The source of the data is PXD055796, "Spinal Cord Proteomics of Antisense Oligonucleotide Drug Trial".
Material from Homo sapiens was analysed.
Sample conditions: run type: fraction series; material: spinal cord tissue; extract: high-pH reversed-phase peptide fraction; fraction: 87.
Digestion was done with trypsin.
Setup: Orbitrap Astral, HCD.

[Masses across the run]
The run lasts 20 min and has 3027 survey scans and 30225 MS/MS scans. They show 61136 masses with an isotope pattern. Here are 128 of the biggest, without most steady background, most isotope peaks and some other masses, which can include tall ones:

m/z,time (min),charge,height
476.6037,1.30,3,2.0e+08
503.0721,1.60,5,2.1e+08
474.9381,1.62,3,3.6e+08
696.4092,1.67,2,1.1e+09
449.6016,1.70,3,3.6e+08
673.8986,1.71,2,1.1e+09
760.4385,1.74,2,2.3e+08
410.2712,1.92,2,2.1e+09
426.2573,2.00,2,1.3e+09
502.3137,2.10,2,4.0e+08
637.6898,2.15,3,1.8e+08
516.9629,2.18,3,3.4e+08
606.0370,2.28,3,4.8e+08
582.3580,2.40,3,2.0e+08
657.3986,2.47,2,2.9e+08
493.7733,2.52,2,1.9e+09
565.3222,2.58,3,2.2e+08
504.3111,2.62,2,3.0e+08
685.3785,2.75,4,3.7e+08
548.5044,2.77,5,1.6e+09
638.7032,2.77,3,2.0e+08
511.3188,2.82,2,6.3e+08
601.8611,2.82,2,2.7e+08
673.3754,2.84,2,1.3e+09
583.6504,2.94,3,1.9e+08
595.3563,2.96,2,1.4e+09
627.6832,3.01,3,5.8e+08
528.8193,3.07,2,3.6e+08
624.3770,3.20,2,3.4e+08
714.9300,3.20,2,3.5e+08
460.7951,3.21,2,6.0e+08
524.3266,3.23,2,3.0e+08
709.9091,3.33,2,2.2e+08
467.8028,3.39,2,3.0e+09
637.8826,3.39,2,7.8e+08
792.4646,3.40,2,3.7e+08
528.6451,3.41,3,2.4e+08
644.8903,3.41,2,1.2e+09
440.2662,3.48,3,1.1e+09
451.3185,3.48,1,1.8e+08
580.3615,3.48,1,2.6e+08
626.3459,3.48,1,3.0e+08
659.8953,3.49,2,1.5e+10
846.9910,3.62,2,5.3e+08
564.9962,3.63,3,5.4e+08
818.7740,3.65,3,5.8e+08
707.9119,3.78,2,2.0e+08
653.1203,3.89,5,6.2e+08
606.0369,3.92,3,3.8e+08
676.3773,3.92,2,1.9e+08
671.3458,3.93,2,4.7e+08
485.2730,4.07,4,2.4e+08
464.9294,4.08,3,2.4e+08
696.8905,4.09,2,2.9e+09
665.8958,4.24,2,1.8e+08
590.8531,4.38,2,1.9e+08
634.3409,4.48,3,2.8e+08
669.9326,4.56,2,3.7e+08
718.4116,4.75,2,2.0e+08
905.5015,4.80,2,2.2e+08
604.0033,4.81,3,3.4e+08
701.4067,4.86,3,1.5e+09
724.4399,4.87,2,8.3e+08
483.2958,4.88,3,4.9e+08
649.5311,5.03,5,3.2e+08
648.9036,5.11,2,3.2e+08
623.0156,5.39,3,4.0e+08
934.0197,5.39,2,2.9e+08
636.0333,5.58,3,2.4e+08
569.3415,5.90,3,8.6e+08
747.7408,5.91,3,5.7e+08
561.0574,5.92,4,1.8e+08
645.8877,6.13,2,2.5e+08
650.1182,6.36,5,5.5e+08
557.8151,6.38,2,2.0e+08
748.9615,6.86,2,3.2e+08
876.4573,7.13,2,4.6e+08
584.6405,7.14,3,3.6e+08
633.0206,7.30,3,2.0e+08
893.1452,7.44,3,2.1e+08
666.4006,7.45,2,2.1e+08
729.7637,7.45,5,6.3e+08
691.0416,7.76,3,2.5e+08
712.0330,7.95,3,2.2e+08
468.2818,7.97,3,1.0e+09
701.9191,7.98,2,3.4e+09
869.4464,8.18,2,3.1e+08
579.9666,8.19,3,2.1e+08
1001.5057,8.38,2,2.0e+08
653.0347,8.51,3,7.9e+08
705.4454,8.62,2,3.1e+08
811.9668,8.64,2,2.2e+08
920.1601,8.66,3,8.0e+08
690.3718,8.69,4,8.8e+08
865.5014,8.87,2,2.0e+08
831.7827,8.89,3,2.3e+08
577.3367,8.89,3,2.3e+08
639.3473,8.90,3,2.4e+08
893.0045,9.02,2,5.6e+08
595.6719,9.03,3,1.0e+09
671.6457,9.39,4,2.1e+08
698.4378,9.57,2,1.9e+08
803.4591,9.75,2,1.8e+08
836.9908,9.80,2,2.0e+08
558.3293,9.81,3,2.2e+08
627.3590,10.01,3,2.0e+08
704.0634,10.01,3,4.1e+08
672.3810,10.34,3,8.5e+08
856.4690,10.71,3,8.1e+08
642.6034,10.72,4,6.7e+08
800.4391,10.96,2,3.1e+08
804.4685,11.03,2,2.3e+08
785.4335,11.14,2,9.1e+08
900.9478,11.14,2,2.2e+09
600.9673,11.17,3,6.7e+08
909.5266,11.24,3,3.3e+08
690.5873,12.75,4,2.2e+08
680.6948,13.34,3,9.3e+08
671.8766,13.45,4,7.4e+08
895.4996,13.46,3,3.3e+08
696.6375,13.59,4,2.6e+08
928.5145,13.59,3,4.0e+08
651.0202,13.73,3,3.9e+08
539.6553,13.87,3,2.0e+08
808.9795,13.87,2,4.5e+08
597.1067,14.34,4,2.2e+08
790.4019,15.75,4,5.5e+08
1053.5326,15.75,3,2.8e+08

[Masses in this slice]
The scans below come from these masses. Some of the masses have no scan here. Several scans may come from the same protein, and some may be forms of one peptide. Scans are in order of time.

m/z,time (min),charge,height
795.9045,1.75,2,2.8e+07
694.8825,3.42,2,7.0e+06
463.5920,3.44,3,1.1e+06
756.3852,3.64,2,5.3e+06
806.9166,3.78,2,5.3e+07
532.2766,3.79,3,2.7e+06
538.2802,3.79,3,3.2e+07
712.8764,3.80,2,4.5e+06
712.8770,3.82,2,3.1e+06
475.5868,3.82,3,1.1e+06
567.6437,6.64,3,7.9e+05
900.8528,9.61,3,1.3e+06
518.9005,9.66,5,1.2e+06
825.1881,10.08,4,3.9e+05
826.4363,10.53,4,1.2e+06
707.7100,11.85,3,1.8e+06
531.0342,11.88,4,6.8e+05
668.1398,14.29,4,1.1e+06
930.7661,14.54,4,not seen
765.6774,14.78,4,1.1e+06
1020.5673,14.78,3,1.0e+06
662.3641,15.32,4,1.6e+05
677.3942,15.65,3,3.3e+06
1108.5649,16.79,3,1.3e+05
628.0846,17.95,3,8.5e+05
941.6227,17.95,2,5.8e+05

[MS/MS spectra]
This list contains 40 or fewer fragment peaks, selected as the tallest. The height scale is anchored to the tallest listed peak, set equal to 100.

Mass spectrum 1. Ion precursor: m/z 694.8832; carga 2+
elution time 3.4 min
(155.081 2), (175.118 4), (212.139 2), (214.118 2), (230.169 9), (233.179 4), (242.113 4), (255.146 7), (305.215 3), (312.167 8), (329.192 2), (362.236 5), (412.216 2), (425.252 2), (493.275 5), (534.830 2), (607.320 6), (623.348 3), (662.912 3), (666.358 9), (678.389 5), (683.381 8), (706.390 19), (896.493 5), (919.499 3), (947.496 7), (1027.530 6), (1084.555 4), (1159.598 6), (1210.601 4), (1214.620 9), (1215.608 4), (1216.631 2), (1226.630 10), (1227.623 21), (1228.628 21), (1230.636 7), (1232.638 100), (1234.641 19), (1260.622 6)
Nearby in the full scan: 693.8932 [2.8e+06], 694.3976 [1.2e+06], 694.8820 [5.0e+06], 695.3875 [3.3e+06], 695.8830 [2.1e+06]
Assignments: 175.12 = y1, 214.12 = int. GGV, 242.11 = int. P(ox)GA, 255.15 = y2-NH3, 305.22 = cleaved tag, 312.17 = y3-NH3, 329.19 = y3, 362.24 = b1, 412.22 = int. P(ox)GALG, 425.25 = y4-NH3, 493.28 = b2, 607.32 = b4, 666.36 = y7-NH3, 678.39 = a5, 683.38 = y7, 706.39 = b5, 896.49 = y10, 919.50 = a8, 947.50 = b8, 1027.53 = y11
Leading candidate: (tmtpro)-GMGGVP(ox)GALGPR [0.99]
From: Collagen alpha-1(VIII) chain (COL8A1, P27658)

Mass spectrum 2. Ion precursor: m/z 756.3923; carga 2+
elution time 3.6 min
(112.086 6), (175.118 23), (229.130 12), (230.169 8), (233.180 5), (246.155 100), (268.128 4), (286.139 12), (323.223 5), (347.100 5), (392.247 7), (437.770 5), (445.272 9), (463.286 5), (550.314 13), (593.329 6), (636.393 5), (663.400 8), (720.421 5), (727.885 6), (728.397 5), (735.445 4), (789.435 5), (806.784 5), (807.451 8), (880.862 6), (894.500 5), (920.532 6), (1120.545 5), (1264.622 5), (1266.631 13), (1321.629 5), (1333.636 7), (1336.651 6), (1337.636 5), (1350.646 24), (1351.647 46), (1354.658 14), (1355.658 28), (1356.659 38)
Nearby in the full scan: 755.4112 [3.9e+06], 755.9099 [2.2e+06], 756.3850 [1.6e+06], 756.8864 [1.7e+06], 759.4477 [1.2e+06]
Assignments: 112.09 = imm(R-NH3), 175.12 = y1, 229.13 = y2-NH3, 246.16 = y2, 347.10 = int. C(cam)AD, 392.25 = b1, 445.27 = b2-H2O, 463.29 = b2, 550.31 = b3, 663.40 = b4, 720.42 = b5, 789.44 = b6-H2O, 807.45 = b6, 920.53 = b7, 1120.55 = y11, 1266.63 = b10
Leading candidate: (tmtpro)-SASIGSLC(cam)ADAR [0.99]
From: Myelin proteolipid protein (PLP1, P60201)

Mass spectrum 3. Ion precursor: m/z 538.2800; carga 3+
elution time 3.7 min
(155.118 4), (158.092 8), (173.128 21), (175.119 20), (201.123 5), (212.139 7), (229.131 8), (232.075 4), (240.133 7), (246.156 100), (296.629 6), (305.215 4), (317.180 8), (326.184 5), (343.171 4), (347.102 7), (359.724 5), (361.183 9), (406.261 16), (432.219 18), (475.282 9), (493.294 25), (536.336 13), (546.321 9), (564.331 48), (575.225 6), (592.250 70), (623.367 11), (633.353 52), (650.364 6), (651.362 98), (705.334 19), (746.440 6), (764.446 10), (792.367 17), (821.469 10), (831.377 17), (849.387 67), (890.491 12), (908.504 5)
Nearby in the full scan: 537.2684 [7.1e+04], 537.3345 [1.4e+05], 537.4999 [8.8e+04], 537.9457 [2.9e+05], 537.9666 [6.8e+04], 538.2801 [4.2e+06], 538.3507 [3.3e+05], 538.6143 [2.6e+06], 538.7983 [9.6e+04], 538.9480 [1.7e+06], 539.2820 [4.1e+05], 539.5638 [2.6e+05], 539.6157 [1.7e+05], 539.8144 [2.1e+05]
Compared with scan 2, the neutral mass is about 101.05 Da heavier. Shared peaks include scan 2's y1 and y2. Shifted by that mass: that scan's b1 to 493.29 (b2 here), b2 to 564.33 (b3 here), b3 to 651.36 (b4 here), b4 to 764.45 (b5 here), b5 to 821.47 (b6 here).
Assignments: 158.09 = y1-NH3, 173.13 = int. SI-CO, 175.12 = y1, 201.12 = int. SI, 229.13 = y2-NH3, 232.08 = int. C(cam)A, 246.16 = y2, 296.63 = y5^2+, 305.22 = cleaved tag, 343.17 = y3-H2O, 347.10 = int. C(cam)AD, 361.18 = y3, 406.26 = b1, 432.22 = y4, 475.28 = b2-H2O, 493.29 = b2, 536.34 = a3, 546.32 = b3-H2O, 564.33 = b3, 575.23 = y5-NH3, 592.25 = y5, 623.37 = a4, 633.35 = b4-H2O, 651.36 = b4, 705.33 = y6, 746.44 = b5-H2O, 764.45 = b5, 792.37 = y7, 821.47 = b6, 831.38 = y8-H2O, 849.39 = y8, 890.49 = b7-H2O, 908.50 = b7
Leading candidate: (tmtpro)-TSASIGSLC(cam)ADAR [0.99]
From: Myelin proteolipid protein (PLP1, P60201)

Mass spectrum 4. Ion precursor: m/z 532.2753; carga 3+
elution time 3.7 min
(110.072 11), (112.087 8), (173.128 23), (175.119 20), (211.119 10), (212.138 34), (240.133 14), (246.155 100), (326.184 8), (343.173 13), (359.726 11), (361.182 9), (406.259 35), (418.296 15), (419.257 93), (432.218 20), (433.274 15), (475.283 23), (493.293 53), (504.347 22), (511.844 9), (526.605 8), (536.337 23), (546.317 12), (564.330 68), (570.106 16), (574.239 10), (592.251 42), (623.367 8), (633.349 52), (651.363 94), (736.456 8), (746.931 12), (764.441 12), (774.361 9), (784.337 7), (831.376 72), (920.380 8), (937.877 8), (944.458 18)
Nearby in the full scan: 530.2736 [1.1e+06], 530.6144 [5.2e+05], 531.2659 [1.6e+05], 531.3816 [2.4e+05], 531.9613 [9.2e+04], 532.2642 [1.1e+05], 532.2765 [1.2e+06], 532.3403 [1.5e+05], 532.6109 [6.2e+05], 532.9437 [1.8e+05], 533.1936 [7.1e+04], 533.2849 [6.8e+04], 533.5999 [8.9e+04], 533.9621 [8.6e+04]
Against scan 3, the neutral mass is about 18.01 Da lighter. Shared peaks include scan 3's b3, b4, b5, y1, y2, y3, y4 and y5. Moved by the same mass: scan 3's y7 to 774.36, y8 to 831.38.
Assignments: 112.09 = imm(R-NH3), 175.12 = y1, 240.13 = int. IGS(-h2o), 246.16 = y2, 343.17 = y3-H2O, 361.18 = y3, 406.26 = b1, 432.22 = y4, 475.28 = b2-H2O, 493.29 = b2, 526.61 = prec-NH3^3+, 536.34 = a3, 546.32 = b3-H2O, 564.33 = b3, 574.24 = y5-H2O, 592.25 = y5, 623.37 = a4, 633.35 = b4-H2O, 651.36 = b4, 736.46 = a5, 764.44 = b5, 774.36 = y7, 831.38 = y8, 944.46 = y9
Leading candidate: (tmtpro)-TSASIGS(-h2o)LC(cam)ADAR [0.85]; another sequence or form [0.15]
From: Myelin proteolipid protein (PLP1, P60201)

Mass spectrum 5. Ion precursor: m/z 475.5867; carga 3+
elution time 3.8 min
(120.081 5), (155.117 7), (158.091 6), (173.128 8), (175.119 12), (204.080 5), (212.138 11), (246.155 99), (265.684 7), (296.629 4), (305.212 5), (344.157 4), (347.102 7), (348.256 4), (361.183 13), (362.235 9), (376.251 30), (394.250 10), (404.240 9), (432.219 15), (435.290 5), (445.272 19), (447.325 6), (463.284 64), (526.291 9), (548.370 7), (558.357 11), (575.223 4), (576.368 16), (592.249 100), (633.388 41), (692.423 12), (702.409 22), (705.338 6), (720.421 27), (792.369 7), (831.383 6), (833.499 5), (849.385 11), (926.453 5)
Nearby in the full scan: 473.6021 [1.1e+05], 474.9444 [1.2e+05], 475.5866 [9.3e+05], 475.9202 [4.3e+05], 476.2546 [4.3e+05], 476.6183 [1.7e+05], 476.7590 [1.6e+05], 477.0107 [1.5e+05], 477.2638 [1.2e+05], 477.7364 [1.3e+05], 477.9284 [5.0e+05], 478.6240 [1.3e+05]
Against scan 2, this peptide measures about 87.03 Da lighter. Shared peaks include scan 2's y1 and y2. Moved by the same mass: that scan's b2 to 376.25 (b1 here), b3 to 463.28 (b2 here), b4 to 576.37 (b3 here), b5 to 633.39 (b4 here), b6 to 720.42 (b5 here).
Assignments: 158.09 = y1-NH3, 175.12 = y1, 246.16 = y2, 296.63 = y5^2+, 305.21 = cleaved tag, 344.16 = y3-NH3, 347.10 = int. C(cam)AD, 348.26 = a1, 361.18 = y3, 376.25 = b1, 432.22 = y4, 435.29 = a2, 445.27 = b2-H2O, 463.28 = b2, 548.37 = a3, 558.36 = b3-H2O, 575.22 = y5-NH3, 576.37 = b3, 592.25 = y5, 633.39 = b4, 692.42 = a5, 702.41 = b5-H2O, 705.34 = y6, 720.42 = b5, 792.37 = y7, 831.38 = y8-H2O, 833.50 = b6, 849.39 = y8
Leading candidate: (tmtpro)-ASIGSLC(cam)ADAR [0.99]
From: Myelin proteolipid protein (PLP1, P60201)

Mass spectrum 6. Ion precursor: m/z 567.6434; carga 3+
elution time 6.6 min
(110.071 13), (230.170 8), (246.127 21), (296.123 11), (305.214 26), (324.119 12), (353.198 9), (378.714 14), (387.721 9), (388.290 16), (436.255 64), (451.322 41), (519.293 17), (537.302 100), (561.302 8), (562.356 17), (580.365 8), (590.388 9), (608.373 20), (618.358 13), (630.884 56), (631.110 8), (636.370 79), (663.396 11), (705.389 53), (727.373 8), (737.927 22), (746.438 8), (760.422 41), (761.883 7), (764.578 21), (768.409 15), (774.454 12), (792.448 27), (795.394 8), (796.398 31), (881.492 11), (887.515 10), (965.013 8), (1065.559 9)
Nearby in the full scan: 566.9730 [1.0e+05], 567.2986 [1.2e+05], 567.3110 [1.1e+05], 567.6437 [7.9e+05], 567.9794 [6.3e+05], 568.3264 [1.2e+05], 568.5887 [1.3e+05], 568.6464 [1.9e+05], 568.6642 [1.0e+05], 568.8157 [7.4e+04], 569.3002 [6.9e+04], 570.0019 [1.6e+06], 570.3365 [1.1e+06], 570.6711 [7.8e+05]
Assignments: 305.21 = cleaved tag, 387.72 = y4-H2O^2+, 436.26 = b1, 451.32 = y1, 519.29 = b2-H2O, 537.30 = b2, 562.36 = y2-H2O, 580.37 = y2, 608.37 = a3, 618.36 = b3-H2O, 636.37 = b3, 663.40 = y3, 768.41 = a4, 792.45 = y4, 796.40 = b4, 887.52 = y5-H2O, 1065.56 = y6
Leading candidate: (tmtpro)-MTVC(cam)LET(-h2o)EK(tmtpro) [0.75]; (tmtpro)-MTVC(cam)LE(-h2o)TEK(tmtpro) [0.10]; (tmtpro)-MTVC(cam)LETE(-h2o)K(tmtpro) [0.05]
From: Biliverdin reductase A (BLVRA, P53004)

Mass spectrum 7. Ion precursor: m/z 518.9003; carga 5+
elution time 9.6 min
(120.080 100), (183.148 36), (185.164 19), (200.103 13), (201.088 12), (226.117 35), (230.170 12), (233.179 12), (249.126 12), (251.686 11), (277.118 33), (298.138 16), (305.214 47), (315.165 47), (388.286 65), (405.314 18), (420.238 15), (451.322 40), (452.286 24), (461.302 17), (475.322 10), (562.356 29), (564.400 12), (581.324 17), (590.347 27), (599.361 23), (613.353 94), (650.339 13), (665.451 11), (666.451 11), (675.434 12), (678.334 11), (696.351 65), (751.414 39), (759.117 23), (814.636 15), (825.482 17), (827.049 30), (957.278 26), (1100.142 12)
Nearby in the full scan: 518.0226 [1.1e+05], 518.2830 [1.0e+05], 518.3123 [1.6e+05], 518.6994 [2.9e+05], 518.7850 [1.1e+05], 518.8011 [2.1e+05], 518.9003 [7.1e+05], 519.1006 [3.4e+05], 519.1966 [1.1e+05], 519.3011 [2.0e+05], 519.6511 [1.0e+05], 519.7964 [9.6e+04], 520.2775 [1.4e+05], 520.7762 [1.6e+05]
Assignments: 120.08 = imm(F), 200.10 = y2-H2O, 201.09 = y2-NH3, 226.12 = int. PQ, 277.12 = int. FE, 298.14 = y3-NH3, 305.21 = cleaved tag, 315.17 = y3, 452.29 = b1, 581.32 = b2, 613.35 = b5^2+, 675.43 = int. IEK(tmtpro), 678.33 = b3-H2O, 696.35 = b3, 751.41 = b7^2+, 759.12 = b11^3+
Leading candidate: (tmtpro)-FEDPK(tmtpro)FEVIEK(tmtpro)PQA isolated at M+1 [0.90]
From: ATP synthase peripheral stalk subunit F6, mitochondrial (ATP5PF, P18859)

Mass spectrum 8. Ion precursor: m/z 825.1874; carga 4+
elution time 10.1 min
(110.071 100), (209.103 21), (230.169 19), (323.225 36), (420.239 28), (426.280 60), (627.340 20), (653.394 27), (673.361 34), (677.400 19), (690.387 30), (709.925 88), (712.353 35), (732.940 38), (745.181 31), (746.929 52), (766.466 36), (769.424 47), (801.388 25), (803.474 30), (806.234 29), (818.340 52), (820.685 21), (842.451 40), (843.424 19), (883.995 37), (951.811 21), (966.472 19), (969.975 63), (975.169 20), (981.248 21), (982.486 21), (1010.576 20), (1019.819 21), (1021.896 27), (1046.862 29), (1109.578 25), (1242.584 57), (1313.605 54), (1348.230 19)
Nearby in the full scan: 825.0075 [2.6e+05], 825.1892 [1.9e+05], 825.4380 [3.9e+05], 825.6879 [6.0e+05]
Assignments: 110.07 = imm(H), 426.28 = b2^2+, 673.36 = y5, 690.39 = b7^2+, 746.93 = b8^2+, 803.47 = b9^2+, 820.69 = prec-H2O^4+, 1242.58 = y10, 1313.61 = y11
Leading candidate: (tmtpro)-NK(tmtpro)PDSTQLILEHAGSYFDEIQQR [0.90]
From: Triple functional domain protein (TRIO, O75962)

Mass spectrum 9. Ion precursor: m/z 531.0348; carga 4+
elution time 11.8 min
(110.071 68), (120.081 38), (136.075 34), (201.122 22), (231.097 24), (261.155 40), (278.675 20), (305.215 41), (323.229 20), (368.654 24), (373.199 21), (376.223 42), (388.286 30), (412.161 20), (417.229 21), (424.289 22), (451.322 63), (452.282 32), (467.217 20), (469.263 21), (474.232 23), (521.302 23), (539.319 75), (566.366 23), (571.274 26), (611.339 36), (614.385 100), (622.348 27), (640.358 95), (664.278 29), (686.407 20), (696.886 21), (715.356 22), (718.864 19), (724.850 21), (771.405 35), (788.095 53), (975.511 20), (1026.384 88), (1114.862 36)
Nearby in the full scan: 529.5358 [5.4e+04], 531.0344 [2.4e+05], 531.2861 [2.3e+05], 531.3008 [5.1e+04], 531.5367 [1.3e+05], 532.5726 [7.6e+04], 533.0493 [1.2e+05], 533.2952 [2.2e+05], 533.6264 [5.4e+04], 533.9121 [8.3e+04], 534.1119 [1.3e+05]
Assignments: 110.07 = imm(H), 120.08 = imm(F), 136.08 = imm(Y), 305.22 = cleaved tag, 376.22 = y3^2+, 424.29 = a1, 451.32 = y1, 452.28 = b1, 521.30 = b2-H2O, 539.32 = b2, 611.34 = y7^2+, 614.39 = y2, 622.35 = b3-H2O, 640.36 = b3, 771.41 = b4
Leading candidate: (tmtpro)-FSTMEELVEHYK(tmtpro) [0.99]
From: SH2/SH3 adapter protein NCK1 (NCK1, P16333)

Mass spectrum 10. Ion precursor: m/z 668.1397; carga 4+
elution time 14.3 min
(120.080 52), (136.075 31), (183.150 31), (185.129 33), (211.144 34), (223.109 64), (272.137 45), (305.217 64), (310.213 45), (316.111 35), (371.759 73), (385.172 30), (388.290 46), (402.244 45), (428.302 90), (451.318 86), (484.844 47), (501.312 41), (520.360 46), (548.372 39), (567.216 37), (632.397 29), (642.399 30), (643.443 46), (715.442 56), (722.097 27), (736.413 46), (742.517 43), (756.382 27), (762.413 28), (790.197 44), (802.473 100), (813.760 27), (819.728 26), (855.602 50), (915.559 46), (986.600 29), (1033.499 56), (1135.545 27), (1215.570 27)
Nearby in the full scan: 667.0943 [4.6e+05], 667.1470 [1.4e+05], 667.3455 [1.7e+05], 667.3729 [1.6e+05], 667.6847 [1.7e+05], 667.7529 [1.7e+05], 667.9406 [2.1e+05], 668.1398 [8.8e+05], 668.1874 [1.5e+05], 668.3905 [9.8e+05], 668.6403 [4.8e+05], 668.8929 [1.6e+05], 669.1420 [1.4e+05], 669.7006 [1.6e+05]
Assignments: 183.15 = int. PL-CO, 185.13 = int. IA, 211.14 = int. PL, 272.14 = y2-NH3, 310.21 = int. PLV, 316.11 = int. AED, 371.76 = b4^2+, 402.24 = y3, 428.30 = b5^2+, 484.84 = b6^2+, 501.31 = y4, 520.36 = b7^2+, 642.40 = b9^2+, 643.44 = b3, 715.44 = y6, 742.52 = b4, 802.47 = y7, 855.60 = b5, 915.56 = y8, 986.60 = y9
Leading candidate: K(tmtpro)PLVIIAEDVDGEALSTLVLNR [0.85]; (tmtpro)-KPLVIIAEDVDGEALSTLVLNR [0.10]
From: 60 kDa heat shock protein, mitochondrial (HSPD1, P10809)

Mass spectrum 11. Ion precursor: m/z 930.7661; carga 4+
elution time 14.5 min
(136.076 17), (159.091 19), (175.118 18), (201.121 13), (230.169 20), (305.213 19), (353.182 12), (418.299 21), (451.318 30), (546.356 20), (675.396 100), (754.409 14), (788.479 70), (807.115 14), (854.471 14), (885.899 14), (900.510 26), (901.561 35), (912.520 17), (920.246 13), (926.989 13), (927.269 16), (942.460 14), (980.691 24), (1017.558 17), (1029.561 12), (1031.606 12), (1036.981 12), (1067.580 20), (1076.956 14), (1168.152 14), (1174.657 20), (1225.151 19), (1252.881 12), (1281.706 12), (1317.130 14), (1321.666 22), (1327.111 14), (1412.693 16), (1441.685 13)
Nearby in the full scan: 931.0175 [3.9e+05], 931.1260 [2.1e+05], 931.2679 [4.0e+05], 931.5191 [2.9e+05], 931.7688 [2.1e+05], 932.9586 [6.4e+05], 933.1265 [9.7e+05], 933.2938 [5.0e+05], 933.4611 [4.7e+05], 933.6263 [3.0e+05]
Assignments: 136.08 = imm(Y), 175.12 = y1, 201.12 = int. VT, 305.21 = cleaved tag, 418.30 = b1, 546.36 = b2, 675.40 = b3, 788.48 = b4, 900.51 = y9-NH3^2+, 901.56 = b5, 1067.58 = y12^2+, 1225.15 = y15^2+, 1281.71 = y16^2+
Leading candidate: (tmtpro)-IQEIIEQLDVTTSEYEK(tmtpro)EK(tmtpro)LNER [0.90]
From: 60 kDa heat shock protein, mitochondrial (HSPD1, P10809)

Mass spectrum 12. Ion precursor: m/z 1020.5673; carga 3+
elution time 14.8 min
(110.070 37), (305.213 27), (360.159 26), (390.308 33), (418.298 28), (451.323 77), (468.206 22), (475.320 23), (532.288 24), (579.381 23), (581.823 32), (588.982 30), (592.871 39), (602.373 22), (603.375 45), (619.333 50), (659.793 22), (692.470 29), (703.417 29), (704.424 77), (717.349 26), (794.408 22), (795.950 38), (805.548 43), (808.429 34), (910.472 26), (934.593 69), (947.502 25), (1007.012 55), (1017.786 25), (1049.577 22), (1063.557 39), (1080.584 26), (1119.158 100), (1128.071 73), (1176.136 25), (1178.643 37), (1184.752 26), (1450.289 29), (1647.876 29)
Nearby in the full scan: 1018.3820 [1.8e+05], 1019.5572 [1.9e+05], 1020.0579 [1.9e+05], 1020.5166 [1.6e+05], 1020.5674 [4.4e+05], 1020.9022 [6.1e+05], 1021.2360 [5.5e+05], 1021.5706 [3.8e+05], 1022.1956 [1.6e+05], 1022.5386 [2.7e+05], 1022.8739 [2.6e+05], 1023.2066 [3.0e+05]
Assignments: 110.07 = imm(H), 305.21 = cleaved tag, 360.16 = int. PFD, 390.31 = a1, 418.30 = b1, 451.32 = y1, 475.32 = b2, 579.38 = y2, 592.87 = y7^2+, 603.38 = b3, 692.47 = y3, 704.42 = b4, 805.55 = y4, 934.59 = y5, 1007.01 = b16^2+, 1063.56 = b7, 1128.07 = b18^2+, 1178.64 = y18^2+, 1184.75 = y7, 1647.88 = b13
Leading candidate: (tmtpro)-LGQTPFDVADEGLVEHLELLQK(tmtpro) [0.99]
From: Protein phosphatase 1 regulatory subunit 12B (PPP1R12B, O60237)

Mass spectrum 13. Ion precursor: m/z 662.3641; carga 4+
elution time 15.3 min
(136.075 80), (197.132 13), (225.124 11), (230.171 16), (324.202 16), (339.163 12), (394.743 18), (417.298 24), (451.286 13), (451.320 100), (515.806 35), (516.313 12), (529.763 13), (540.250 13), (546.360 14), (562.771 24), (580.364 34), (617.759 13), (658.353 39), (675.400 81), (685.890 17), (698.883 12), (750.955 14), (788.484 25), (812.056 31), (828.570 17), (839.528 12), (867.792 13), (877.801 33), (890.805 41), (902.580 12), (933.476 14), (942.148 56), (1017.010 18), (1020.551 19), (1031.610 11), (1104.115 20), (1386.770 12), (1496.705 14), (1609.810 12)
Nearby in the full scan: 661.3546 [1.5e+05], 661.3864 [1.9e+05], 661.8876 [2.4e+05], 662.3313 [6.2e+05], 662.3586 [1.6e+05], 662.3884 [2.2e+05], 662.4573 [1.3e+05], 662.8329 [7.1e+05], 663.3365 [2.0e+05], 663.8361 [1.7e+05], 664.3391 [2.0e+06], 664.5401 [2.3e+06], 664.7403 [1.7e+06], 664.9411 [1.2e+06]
Relative to scan 11, the neutral mass is about 1073.61 Da lighter. Recurring here: scan 11's b2, b3 and b4.
Assignments: 136.08 = imm(Y), 451.32 = y1, 546.36 = b2, 580.36 = y2, 675.40 = b3, 788.48 = b4, 1386.77 = b9
Leading candidate: (tmtpro)-IQEIIEQLDVTTSEYEK(tmtpro) [0.90]
From: 60 kDa heat shock protein, mitochondrial (HSPD1, P10809)

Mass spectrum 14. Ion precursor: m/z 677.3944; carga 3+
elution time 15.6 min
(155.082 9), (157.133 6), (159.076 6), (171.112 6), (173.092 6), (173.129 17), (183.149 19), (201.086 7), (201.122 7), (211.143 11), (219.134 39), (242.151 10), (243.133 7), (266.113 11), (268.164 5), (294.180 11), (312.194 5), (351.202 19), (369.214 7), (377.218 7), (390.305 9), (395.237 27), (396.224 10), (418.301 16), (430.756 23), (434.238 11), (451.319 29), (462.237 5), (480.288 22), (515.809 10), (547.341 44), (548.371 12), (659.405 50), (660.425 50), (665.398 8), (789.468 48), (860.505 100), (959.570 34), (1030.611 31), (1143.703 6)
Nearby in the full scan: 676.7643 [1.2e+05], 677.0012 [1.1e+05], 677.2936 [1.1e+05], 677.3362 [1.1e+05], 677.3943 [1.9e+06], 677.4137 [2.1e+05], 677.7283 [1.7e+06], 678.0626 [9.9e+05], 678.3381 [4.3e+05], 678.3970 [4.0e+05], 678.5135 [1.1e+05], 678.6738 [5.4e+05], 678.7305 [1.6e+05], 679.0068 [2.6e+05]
Assignments: 155.08 = int. GP, 159.08 = int. AS, 171.11 = int. AV, 173.09 = int. TA, 183.15 = int. PL-CO, 201.09 = int. EA, 201.12 = y2-H2O, 211.14 = int. PL, 219.13 = y2, 242.15 = int. IQ, 243.13 = int. EI, 268.16 = int. GPL, 294.18 = int. PLT-H2O, 312.19 = int. PLT, 369.21 = int. GPLT, 390.31 = a1, 396.22 = int. IQGP, 418.30 = b1, 547.34 = b2, 660.43 = b3, 789.47 = b4, 860.51 = b5, 959.57 = b6, 1030.61 = b7, 1143.70 = b8
Leading candidate: (tmtpro)-IEIEAVAIQGPLTTASL [0.99]
From: 2-iminobutanoate/2-iminopropanoate deaminase (RIDA, P52758)

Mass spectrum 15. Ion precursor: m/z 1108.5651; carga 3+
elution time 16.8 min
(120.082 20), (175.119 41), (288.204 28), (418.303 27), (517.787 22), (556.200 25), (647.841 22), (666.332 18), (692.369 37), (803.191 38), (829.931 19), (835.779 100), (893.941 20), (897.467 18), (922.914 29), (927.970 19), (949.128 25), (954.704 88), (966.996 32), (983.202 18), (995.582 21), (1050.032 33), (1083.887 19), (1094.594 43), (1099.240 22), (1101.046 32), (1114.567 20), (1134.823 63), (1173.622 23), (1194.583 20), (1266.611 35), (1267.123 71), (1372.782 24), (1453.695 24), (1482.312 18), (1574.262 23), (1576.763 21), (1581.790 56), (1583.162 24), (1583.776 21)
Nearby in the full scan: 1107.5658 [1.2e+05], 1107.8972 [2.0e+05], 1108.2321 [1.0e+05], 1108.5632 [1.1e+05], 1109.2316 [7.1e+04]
Assignments: no assignments
Leading candidate: no peptide assigned

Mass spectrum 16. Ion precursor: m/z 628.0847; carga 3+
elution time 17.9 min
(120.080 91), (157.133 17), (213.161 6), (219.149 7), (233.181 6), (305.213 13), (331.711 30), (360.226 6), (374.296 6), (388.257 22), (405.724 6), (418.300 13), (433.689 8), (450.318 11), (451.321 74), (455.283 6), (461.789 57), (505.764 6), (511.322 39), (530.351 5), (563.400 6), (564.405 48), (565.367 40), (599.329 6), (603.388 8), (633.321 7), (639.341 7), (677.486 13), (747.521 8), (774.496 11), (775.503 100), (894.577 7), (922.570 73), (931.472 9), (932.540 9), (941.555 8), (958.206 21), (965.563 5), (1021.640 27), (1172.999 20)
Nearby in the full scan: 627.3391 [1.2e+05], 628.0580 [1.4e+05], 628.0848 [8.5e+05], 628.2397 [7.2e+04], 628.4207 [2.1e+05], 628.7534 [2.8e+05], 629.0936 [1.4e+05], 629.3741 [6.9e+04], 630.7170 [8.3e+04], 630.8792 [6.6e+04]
Assignments: 120.08 = imm(F), 213.16 = int. VL, 305.21 = cleaved tag, 360.23 = int. LFV, 418.30 = b1, 451.32 = y1, 564.41 = y2, 565.37 = b2, 677.49 = y3, 775.50 = b4, 894.58 = a5, 922.57 = b5, 1021.64 = b6
Leading candidate: (tmtpro)-LFPLFVLALLK(tmtpro) [0.99]
From: Protein transport protein Sec24A (SEC24A, O95486)

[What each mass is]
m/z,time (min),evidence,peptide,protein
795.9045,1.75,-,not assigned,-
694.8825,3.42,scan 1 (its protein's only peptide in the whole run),(tmtpro)-GMGGVP(ox)GALGPR,COL8A1 (rests on one peptide)
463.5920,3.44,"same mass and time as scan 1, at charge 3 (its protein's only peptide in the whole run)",(tmtpro)-GMGGVP(ox)GALGPR,COL8A1 (rests on one peptide)
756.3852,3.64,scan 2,(tmtpro)-SASIGSLC(cam)ADAR,PLP1
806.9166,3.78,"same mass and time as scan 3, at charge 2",(tmtpro)-TSASIGSLC(cam)ADAR,PLP1
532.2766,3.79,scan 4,(tmtpro)-TSASIGS(-h2o)LC(cam)ADAR,PLP1
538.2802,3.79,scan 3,(tmtpro)-TSASIGSLC(cam)ADAR,PLP1
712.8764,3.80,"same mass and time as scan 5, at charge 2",(tmtpro)-ASIGSLC(cam)ADAR,PLP1
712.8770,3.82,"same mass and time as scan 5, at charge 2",(tmtpro)-ASIGSLC(cam)ADAR,PLP1
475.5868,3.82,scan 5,(tmtpro)-ASIGSLC(cam)ADAR,PLP1
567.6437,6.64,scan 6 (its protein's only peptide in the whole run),(tmtpro)-MTVC(cam)LET(-h2o)EK(tmtpro) (site uncertain),BLVRA (rests on one peptide)
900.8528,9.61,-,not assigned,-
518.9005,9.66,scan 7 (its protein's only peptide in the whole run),(tmtpro)-FEDPK(tmtpro)FEVIEK(tmtpro)PQA isolated at M+1,ATP5PF (rests on one peptide)
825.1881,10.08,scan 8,(tmtpro)-NK(tmtpro)PDSTQLILEHAGSYFDEIQQR,TRIO
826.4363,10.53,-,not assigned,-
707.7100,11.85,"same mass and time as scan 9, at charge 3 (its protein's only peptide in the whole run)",(tmtpro)-FSTMEELVEHYK(tmtpro),NCK1 (rests on one peptide)
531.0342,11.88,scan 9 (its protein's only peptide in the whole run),(tmtpro)-FSTMEELVEHYK(tmtpro),NCK1 (rests on one peptide)
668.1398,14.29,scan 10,K(tmtpro)PLVIIAEDVDGEALSTLVLNR (site uncertain),HSPD1
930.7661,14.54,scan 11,(tmtpro)-IQEIIEQLDVTTSEYEK(tmtpro)EK(tmtpro)LNER,HSPD1
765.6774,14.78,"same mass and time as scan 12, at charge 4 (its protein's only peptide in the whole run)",(tmtpro)-LGQTPFDVADEGLVEHLELLQK(tmtpro),PPP1R12B (rests on one peptide)
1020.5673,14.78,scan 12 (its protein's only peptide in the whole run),(tmtpro)-LGQTPFDVADEGLVEHLELLQK(tmtpro),PPP1R12B (rests on one peptide)
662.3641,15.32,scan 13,(tmtpro)-IQEIIEQLDVTTSEYEK(tmtpro),HSPD1
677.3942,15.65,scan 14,(tmtpro)-IEIEAVAIQGPLTTASL,RIDA
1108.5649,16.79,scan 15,not assigned,-
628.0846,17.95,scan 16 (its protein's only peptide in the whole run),(tmtpro)-LFPLFVLALLK(tmtpro),SEC24A (rests on one peptide)
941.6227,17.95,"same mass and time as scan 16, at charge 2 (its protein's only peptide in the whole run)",(tmtpro)-LFPLFVLALLK(tmtpro),SEC24A (rests on one peptide)

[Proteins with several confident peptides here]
- Scans 2, 3, 4 and 5: 3 peptides of Myelin proteolipid protein (PLP1, P60201). These scans cover residues 193-205 of its 277 residues.
- Scans 10, 11 and 13: 3 peptides of 60 kDa heat shock protein, mitochondrial (HSPD1, P10809). These scans cover residues 269-290 and 371-393 of its 573 residues.